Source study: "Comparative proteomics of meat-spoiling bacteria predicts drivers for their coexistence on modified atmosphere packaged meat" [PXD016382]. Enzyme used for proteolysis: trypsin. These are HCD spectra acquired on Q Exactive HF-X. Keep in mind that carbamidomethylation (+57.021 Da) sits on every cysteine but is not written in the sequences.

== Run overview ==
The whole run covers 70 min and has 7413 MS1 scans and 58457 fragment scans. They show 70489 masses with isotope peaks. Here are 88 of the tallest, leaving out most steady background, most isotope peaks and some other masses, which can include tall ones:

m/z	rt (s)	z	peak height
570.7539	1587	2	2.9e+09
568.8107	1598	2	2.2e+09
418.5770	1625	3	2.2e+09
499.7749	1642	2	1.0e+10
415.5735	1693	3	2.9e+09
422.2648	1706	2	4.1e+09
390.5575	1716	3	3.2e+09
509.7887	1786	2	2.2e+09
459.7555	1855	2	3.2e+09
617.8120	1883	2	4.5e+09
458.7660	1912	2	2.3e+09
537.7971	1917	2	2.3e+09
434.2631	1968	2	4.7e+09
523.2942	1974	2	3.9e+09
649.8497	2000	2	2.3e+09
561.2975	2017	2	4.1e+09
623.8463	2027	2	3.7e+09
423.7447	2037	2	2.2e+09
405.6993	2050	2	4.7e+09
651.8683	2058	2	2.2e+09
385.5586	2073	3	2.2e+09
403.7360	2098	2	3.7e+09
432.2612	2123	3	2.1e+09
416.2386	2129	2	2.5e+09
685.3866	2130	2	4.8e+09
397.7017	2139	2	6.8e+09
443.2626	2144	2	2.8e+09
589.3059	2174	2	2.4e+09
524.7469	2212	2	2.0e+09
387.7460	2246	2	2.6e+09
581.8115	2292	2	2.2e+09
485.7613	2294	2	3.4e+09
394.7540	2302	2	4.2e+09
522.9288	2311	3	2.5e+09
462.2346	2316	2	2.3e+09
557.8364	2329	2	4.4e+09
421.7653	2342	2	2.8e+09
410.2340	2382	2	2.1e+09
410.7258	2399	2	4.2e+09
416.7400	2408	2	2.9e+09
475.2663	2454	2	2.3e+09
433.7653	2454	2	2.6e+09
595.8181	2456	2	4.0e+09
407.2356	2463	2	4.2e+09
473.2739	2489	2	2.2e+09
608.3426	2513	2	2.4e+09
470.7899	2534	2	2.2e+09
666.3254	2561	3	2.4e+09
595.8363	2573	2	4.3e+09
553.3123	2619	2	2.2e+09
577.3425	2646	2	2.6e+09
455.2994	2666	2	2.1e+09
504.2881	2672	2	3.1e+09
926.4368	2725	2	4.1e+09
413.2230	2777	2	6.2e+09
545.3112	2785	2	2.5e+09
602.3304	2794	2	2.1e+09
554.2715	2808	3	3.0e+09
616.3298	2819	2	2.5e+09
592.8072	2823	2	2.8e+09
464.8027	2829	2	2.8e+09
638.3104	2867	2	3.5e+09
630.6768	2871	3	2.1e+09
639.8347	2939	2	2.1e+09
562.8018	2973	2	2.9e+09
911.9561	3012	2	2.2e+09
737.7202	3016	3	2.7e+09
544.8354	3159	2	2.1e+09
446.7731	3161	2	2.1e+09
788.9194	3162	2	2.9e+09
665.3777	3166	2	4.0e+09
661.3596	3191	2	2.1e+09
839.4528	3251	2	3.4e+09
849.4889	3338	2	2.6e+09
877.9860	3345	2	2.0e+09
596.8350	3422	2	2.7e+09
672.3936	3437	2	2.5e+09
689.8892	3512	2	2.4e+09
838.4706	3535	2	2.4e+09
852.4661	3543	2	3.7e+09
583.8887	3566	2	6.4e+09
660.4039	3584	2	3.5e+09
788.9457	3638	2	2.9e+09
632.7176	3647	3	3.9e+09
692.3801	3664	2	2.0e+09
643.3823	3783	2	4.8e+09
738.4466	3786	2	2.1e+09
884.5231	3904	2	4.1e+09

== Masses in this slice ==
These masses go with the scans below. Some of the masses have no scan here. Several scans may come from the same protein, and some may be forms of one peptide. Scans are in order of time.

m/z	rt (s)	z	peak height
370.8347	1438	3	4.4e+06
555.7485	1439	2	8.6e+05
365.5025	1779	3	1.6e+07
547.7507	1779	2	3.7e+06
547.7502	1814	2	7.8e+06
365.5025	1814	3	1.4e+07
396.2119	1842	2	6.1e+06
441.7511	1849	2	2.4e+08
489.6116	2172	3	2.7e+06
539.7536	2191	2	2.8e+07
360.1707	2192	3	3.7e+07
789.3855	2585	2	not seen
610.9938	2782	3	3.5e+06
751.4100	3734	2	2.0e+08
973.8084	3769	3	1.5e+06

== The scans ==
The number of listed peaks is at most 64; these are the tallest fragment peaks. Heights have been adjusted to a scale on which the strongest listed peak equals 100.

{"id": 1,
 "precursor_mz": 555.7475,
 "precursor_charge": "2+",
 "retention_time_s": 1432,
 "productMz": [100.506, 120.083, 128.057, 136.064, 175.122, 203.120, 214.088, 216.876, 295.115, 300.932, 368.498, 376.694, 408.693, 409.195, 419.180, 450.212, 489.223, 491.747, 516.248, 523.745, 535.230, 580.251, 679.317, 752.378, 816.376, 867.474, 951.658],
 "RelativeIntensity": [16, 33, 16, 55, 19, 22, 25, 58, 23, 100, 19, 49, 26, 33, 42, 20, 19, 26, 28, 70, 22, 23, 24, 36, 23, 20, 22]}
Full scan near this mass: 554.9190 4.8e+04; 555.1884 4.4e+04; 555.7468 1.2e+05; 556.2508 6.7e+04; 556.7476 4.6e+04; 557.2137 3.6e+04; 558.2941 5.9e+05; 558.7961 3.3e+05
Peak identities: y1 +R (175.122), y4 +EEM(ox) (580.251), y5 +V (679.317), y6 +H (816.376), y6^2+ (408.693), b2 +FM(ox) (295.115), y4-64 (516.248), y6-64 (752.378), y6-64^2+ (376.694), precursor-64^2+ (523.745), imm(F) (120.083)
First choice: FM(ox)HVEEM(ox)R
How sure: very high
Protein: UDP-N-acetylglucosamine 1-carboxyvinyltransferase (murA, A0A1D2JY01)

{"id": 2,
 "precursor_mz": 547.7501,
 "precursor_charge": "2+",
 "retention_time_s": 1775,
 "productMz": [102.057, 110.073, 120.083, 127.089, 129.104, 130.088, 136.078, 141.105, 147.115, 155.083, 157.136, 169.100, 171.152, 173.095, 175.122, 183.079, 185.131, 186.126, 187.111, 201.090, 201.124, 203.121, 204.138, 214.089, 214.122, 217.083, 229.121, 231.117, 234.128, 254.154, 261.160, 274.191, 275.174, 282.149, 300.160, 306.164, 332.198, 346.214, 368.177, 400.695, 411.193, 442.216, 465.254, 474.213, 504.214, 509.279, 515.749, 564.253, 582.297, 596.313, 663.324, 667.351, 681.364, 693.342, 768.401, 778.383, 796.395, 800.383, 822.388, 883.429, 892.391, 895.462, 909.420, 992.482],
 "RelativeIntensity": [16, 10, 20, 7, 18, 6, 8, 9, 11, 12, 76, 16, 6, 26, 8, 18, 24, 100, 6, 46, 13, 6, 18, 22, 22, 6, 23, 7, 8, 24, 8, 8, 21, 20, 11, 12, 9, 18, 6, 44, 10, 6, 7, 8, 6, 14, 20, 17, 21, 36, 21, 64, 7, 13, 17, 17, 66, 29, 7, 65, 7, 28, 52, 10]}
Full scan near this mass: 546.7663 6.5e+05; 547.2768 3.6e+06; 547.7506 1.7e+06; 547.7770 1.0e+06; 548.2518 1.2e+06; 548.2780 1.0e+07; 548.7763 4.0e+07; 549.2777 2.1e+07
Relative to scan 1, this peptide measures about 15.99 Da lighter. The peaks in common include scan 1's y1. Moved by the same mass, divided by the ion's charge: that scan's y4 to 564.253, y5 to 663.324, y6 to 800.383, y6^2+ to 400.695.
Peak identities: y1 +R (175.122), y2 +M (306.164), y4 +EE (564.253), y5 +V (663.324), y6 +H (800.383), y6^2+ (400.695), y7^2+ +M(ox) (474.213), y7-64^2+ (442.216), b2-64 (231.117), b3-64 (368.177), precursor-64^2+ (515.749), imm(E) (102.057), imm(H) (110.073), imm(F) (120.083)
First choice: FM(ox)HVEEMR
How sure: high
Protein: UDP-N-acetylglucosamine 1-carboxyvinyltransferase (murA, A0A1D2JY01)
Likely interfering peptide: EAVEASYAAGK (2+, m/z 548.28): y1 (147.115), b2 (201.090), y2 (204.138), y3 (275.174), b3 (300.160), y4 (346.214), y5 (509.279), y6 (596.313), y7 (667.351), y8 (796.395), y9 (895.462)

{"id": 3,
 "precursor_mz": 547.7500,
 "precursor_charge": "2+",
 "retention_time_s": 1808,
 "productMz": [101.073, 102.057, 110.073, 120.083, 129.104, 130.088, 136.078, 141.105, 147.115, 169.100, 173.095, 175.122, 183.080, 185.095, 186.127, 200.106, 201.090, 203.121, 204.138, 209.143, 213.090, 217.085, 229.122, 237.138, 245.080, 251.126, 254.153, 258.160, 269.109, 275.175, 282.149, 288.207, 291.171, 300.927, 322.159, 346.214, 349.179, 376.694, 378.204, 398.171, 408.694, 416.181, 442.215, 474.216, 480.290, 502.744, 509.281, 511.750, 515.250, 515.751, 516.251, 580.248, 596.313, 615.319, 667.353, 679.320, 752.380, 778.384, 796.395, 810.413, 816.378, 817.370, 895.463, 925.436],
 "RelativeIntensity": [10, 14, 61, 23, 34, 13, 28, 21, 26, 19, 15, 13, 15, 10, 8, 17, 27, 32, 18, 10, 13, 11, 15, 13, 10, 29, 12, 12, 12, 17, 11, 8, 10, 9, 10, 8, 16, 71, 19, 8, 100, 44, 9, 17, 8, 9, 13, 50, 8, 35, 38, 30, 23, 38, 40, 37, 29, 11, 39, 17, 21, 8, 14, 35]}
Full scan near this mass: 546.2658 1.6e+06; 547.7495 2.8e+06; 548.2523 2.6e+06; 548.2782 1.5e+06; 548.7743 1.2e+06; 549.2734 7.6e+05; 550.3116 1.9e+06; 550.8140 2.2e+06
Relative to scan 1, this peptide measures about 15.99 Da lighter. Shared peaks include that scan's y1, y4, y5, y6 and y6^2+.
Peak identities: y1 +R (175.122), y2 +M(ox) (322.159), y4 +EE (580.248), y5 +V (679.320), y6 +H (816.378), y6^2+ (408.694), y7^2+ +M (474.216), b3 +FMH (416.181), b4 +V (515.250), y2-64 (258.160), y4-64 (516.251), y5-64 (615.319), y6-64 (752.380), y6-64^2+ (376.694), y7-64^2+ (442.215), b3-18 (398.171), a2 (251.126), precursor-64^2+ (515.751), imm(E) (102.057), imm(H) (110.073), imm(F) (120.083)
First choice: FMHVEEM(ox)R
How sure: very high
Protein: UDP-N-acetylglucosamine 1-carboxyvinyltransferase (murA, A0A1D2JY01)
Likely interfering peptide: EAVEASYAAGK (2+, m/z 548.28): y1 (147.115), b2 (201.090), y2 (204.138), y3 (275.175), y4 (346.214), y5 (509.281), y6 (596.313), y7 (667.353), y8 (796.395), y9 (895.463)

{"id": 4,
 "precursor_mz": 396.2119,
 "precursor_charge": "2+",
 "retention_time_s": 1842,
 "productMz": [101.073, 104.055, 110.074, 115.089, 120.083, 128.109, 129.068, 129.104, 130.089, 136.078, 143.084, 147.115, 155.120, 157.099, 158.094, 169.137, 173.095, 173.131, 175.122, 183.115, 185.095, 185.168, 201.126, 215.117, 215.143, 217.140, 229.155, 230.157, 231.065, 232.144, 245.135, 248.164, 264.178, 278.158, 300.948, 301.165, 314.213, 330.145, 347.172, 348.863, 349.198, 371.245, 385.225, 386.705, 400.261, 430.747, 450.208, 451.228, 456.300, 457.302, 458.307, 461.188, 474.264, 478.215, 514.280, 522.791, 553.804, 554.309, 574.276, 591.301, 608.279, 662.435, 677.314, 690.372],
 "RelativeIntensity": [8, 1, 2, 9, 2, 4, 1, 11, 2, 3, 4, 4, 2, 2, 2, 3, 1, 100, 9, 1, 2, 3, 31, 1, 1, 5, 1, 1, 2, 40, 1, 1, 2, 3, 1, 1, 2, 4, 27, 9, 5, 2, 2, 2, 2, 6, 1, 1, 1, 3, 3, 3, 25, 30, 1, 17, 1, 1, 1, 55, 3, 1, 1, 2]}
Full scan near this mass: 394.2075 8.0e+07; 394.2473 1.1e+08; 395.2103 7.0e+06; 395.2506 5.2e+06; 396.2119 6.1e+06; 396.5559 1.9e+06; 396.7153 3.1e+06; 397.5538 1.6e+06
Peak identities: y1 +R (175.122), y2 +G (232.144), y3 +N(deam) (347.172), y4 +M (478.215), y5 +I (591.301), y6 +V (690.372), b2 +TV (201.126), b3 +I (314.213), y1-17 (158.094), y2-17 (215.117), y3-17 (330.145), y4-17 (461.188), y5-17 (574.276), b2-18 (183.115), a2 (173.131), internal IM-28 (217.140), internal IM (245.135), imm(M) (104.055)
First choice: TVIMN(deam)GR
How sure: very high
Protein: UDP-N-acetylglucosamine 1-carboxyvinyltransferase (murA, A0A1D2JY01)

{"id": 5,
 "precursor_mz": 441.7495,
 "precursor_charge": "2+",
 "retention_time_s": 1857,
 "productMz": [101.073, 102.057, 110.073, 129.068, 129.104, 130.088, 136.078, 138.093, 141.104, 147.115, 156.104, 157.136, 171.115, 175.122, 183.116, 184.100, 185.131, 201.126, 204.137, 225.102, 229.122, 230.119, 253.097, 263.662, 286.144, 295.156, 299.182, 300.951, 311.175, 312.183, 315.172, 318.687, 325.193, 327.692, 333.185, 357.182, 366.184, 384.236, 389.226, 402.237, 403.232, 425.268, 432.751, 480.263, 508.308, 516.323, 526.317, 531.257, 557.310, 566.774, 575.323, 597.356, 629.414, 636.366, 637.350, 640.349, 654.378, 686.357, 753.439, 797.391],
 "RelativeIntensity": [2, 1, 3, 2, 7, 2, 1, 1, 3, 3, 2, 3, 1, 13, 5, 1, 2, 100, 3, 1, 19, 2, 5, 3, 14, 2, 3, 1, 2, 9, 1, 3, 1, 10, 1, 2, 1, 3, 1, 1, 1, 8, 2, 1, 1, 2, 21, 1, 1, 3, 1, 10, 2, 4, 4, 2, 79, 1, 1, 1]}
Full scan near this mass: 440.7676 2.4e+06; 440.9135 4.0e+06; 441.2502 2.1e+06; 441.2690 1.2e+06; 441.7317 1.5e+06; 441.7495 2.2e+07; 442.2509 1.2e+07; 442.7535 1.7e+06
Peak identities: y1 +R (175.122), y2 +H (312.183), y3 +I (425.268), y4 +T (526.317), y4^2+ (263.662), y5 +A (597.356), y5^2+ (299.182), y6 +G (654.378), y6^2+ (327.692), y7^2+ +L (384.236), b2 +DL (229.122), b3 +G (286.144), b4 +A (357.182), y2-17 (295.156), y4-18 (508.308), y6-18 (636.366), y6-17 (637.350), y6-18^2+ (318.687), a2 (201.126), internal GA-28 (101.073), internal GA (129.068), internal LG (171.115), internal GAT (230.119), imm(H) (110.073)
First choice: DLGATIHR
How sure: very high
Protein: UDP-N-acetylglucosamine 1-carboxyvinyltransferase (murA, A0A1D2JY01)

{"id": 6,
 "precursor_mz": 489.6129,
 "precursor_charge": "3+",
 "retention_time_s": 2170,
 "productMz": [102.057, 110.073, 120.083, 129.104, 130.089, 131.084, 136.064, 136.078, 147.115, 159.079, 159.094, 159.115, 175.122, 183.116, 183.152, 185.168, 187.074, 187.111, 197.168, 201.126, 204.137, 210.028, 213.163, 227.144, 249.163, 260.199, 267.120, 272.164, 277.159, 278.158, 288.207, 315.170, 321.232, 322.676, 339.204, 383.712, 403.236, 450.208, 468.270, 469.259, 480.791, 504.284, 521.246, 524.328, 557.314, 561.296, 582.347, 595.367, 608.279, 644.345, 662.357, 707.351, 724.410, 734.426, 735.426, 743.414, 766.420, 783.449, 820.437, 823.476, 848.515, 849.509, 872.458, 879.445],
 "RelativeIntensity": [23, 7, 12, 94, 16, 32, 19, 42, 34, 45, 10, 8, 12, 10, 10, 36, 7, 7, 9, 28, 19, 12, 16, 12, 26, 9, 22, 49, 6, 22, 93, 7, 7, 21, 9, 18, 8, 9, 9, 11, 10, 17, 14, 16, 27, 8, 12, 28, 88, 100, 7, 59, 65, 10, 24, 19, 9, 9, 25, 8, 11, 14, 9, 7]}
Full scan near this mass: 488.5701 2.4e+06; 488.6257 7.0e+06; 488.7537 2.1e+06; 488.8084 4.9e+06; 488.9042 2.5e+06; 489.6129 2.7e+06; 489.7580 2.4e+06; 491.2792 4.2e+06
Peak identities: y1 +R (175.122), y2 +L (288.207), y3 +D (403.236), y4 +T (504.284), y6 +S(-h2o)A (644.345), y6^2+ (322.676), y7 +V (743.414), y8 +E (872.458), b5 (524.328), b6 +A (595.367), b7 +E (724.410), b8 +V (823.476), y5-18 (557.314), b3-18 (321.232), imm(E) (102.057)
First choice: KPLQGAEVS(-h2o)ATDLR
How sure: low
Other candidates: KPLQGAEVSAT(-h2o)DLR, very low
The peaks do not settle the modification site.
Protein: UDP-N-acetylglucosamine 1-carboxyvinyltransferase (murA, A0A1D2JY01), if the peptide is right

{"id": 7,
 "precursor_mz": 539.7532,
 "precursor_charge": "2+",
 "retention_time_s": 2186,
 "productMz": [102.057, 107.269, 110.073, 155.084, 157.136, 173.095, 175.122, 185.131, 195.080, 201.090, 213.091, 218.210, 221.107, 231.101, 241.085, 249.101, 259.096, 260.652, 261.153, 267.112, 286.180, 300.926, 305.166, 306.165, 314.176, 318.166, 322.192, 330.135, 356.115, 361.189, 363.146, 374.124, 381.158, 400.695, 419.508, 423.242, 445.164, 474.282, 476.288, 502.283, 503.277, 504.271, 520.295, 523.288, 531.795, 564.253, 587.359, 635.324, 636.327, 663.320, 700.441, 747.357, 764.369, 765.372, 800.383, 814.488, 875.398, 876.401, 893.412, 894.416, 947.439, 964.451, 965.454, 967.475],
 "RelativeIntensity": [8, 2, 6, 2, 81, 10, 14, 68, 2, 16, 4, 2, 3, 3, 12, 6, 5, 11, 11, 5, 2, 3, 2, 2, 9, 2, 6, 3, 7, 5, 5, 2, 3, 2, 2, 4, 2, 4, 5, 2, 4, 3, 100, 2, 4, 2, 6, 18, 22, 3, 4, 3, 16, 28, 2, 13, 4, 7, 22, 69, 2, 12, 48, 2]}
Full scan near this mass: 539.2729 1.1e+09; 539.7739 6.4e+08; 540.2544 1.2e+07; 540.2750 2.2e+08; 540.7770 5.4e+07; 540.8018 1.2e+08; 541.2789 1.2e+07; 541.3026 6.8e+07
Compared with scan 3, the neutral mass is about 15.99 Da lighter. Shared peaks include scan 3's y1. Shifted by that mass, divided by the ion's charge: scan 3's y2 to 306.165, y4 to 564.253, y5 to 663.320, y6 to 800.383, y6^2+ to 400.695.
Peak identities: y1 +R (175.122), y2 +M (306.165), y4 +EE (564.253), y5 +V (663.320), y6 +H (800.383), y6^2+ (400.695), imm(E) (102.057), imm(H) (110.073)
First choice: FMHVEEMR
How sure: high
Protein: UDP-N-acetylglucosamine 1-carboxyvinyltransferase (murA, A0A1D2JY01)
Likely interfering peptide: LAEEDPTFR (2+, m/z 539.27): b2 (185.131), b3 (314.176), y2 (322.192), y3 (423.242), y4 (520.295), y5 (635.324), y6 (764.369), y7 (893.412), y8 (964.451)

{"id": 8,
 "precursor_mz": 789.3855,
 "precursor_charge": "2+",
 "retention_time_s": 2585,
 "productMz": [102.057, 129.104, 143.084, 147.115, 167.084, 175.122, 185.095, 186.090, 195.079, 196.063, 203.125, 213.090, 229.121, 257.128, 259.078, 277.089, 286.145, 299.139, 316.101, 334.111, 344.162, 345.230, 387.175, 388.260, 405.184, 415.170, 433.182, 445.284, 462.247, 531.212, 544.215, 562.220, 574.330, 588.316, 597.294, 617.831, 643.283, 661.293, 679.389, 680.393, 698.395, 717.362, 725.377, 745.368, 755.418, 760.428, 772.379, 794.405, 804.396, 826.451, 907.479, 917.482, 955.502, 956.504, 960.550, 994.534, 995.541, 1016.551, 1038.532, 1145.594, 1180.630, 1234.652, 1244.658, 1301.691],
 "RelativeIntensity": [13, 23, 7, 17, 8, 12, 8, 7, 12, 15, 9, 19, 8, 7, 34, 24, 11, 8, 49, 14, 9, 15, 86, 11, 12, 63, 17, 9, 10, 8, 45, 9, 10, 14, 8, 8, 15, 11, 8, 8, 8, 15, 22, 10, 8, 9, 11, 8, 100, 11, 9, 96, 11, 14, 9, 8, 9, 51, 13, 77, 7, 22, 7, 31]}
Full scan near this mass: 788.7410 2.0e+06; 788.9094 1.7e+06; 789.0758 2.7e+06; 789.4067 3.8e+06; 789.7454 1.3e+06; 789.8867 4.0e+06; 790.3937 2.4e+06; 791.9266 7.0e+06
Peak identities: y1 +R (175.122), y3 +GL (345.230), y5 +NE (588.316), y6 +E (717.362), y7 +S (804.396), y8 +I (917.482), y9 +V (1016.551), y10 +E (1145.594), y11 +V (1244.658), y12 +G (1301.691), b2 +EM(ox) (277.089), b3 +G (334.111), b4 +V (433.182), b5 +E (562.220), b6 +V (661.293), b2-64 (213.090), b2-18 (259.078), b3-18 (316.101), b4-18 (415.170), b5-18 (544.215), b6-64 (597.294), b6-18 (643.283), a1 (102.057), a4 (405.184), internal VE (229.121), internal GVE (286.145)
First choice: EM(ox)GVEVISENEGLR
How sure: high
Protein: UDP-N-acetylglucosamine 1-carboxyvinyltransferase (murA, A0A1D2JY01)

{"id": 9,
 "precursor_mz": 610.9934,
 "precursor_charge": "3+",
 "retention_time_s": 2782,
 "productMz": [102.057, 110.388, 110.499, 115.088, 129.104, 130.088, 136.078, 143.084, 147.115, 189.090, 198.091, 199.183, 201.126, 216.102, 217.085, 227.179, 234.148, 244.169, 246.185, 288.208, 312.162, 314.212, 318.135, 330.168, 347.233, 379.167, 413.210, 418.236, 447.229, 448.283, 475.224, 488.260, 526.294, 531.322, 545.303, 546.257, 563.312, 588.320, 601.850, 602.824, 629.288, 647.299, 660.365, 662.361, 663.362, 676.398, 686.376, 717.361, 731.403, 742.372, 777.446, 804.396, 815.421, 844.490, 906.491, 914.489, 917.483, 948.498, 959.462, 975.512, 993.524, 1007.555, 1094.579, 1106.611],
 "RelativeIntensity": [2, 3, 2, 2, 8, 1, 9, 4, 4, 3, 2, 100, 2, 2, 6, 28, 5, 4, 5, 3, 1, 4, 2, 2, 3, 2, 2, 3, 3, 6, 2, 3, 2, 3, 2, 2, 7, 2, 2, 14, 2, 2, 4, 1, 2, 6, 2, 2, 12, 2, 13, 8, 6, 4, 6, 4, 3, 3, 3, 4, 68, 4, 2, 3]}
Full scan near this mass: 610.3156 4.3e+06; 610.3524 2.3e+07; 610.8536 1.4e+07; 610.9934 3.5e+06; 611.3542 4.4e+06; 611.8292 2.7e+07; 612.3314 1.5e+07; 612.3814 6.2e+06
Compared with scan 8, this peptide measures about 253.20 Da heavier. Shared peaks include scan 8's y5, y6, y7 and y8. Shifted by that mass: scan 8's b4 to 686.376 (b6 here), b5 to 815.421 (b7 here), b6 to 914.489 (b8 here).
Peak identities: y2 +LR (288.208), y5 +NEG (588.320), y6 +E (717.361), y7 +S (804.396), y8 +I (917.483), b6 (686.376), b7 +E (815.421), b8 +V (914.489), imm(E) (102.057)
First choice: LREMGVEVISENEGLR
How sure: high
Protein: UDP-N-acetylglucosamine 1-carboxyvinyltransferase (murA, A0A1D2JY01)
Likely interfering peptide: QSYIAEIGDVK (2+, m/z 611.83): y1 (147.115), b2 (216.102), y2 (246.185), b3 (379.167), y4 (418.236), y5 (531.322), y6 (660.365), y7 (731.403), y8 (844.490), y9 (1007.555)

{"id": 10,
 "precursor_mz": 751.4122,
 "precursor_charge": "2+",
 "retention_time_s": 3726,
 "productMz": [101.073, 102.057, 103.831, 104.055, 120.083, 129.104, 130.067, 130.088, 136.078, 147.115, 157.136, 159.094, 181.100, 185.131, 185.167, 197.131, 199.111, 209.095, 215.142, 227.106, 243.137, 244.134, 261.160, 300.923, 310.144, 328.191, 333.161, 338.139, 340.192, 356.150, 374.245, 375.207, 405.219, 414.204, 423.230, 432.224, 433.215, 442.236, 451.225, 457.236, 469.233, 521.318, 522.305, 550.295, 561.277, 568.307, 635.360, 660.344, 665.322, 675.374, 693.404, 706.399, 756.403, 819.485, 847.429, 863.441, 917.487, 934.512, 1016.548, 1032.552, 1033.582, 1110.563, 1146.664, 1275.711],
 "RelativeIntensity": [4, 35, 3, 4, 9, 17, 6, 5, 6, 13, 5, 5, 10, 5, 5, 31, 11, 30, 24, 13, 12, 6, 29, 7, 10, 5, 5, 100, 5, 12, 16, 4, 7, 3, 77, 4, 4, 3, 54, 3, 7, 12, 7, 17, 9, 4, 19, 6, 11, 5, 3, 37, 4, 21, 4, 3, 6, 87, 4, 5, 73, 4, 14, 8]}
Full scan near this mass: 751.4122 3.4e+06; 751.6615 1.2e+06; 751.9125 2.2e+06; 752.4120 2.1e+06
Peak identities: y1 +K (147.115), y2 +N (261.160), y3 +L (374.245), y4 +F (521.318), y5 +N (635.360), y6 +A (706.399), y7 +L (819.485), y8 +D (934.512), y9 +V (1033.582), y10 +I (1146.664), y11 +E (1275.711), b2 +EP (227.106), b3 +E (356.150), b4 +I (469.233), b5 +V (568.307), y1-18 (129.104), y1-17 (130.088), y2-17 (244.134), y8-17 (917.487), y9-17 (1016.548), b2-18 (209.095), b3-18 (338.139), b4-18 (451.225), b5-18 (550.295), b6-18 (665.322), b10-18 (1110.563), a1 (102.057), a2 (199.111), internal LA-28 (157.136), internal LA (185.131), internal EI-28 (215.142), internal EI (243.137), internal IVD (328.191), internal ANF (333.161), internal PEI (340.192), internal NFL (375.207), internal DLAN (414.204), internal EIVD (457.236), imm(F) (120.083)
First choice: EPEIVDLANFLNK
How sure: very high
Protein: UDP-N-acetylglucosamine 1-carboxyvinyltransferase (murA, A0A1D2JY01)

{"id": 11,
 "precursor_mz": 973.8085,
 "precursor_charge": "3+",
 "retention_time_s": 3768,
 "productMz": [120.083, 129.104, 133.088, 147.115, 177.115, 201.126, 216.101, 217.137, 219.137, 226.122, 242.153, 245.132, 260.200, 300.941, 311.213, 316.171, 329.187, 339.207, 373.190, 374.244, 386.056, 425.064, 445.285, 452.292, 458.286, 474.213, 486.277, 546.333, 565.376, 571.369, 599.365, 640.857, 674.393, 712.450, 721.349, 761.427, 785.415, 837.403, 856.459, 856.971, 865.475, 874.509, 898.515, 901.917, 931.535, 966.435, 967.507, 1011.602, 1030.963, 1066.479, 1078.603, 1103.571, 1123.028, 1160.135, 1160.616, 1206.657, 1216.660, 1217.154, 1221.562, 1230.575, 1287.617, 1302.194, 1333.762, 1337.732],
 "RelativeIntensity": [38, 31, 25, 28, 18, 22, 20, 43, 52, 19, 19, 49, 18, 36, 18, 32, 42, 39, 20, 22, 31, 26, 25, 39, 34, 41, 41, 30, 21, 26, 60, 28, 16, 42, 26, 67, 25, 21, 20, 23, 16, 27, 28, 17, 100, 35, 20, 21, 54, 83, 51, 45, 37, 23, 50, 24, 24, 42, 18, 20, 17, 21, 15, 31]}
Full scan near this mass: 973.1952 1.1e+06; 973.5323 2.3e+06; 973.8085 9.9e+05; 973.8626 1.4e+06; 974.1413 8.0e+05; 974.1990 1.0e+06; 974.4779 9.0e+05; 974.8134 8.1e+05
Peak identities: y2 +TV (219.137), b13^2+ (721.349), b15^2+ +MT (837.403), b16^2+ +E (901.917), b17^2+ +E (966.435), b18^2+ +E (1030.963), b19^2+ +A (1066.479), b20^2+ +I (1123.028), b22^2+ +SQ (1230.575), y3-18 (329.187), b22-18^2+ (1221.562), a2 (201.126), internal LGA (242.153), imm(F) (120.083)
First choice: DLGATIHRFDDEAMTEEEAISQLQTV
How sure: high
Protein: UDP-N-acetylglucosamine 1-carboxyvinyltransferase (murA, A0A1D2JY01)

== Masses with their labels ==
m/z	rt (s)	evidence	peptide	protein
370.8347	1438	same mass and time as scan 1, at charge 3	FM(ox)HVEEM(ox)R	murA
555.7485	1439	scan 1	FM(ox)HVEEM(ox)R	murA
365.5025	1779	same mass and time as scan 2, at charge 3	FM(ox)HVEEMR	murA
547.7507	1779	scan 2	FM(ox)HVEEMR	murA
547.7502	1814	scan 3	FMHVEEM(ox)R	murA
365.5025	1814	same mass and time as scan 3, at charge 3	FMHVEEM(ox)R	murA
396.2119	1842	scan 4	TVIMN(deam)GR	murA
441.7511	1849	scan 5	DLGATIHR	murA
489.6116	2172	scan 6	KPLQGAEVS(-h2o)ATDLR (uncertain)	murA, if the peptide is right
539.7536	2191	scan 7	FMHVEEMR	murA
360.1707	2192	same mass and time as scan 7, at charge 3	FMHVEEMR	murA
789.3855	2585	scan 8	EM(ox)GVEVISENEGLR	murA
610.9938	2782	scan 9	LREMGVEVISENEGLR	murA
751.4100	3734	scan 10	EPEIVDLANFLNK	murA
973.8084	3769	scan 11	DLGATIHRFDDEAMTEEEAISQLQTV	murA

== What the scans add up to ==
- Scans 1, 2, 3, 4, 5, 7, 8, 9, 10 and 11: 7 peptides of UDP-N-acetylglucosamine 1-carboxyvinyltransferase (murA, A0A1D2JY01). These scans cover residues 189-201, 267-282, 332-339, 351-357 and 408-433 of its 433 residues. Scan 6 may belong here too.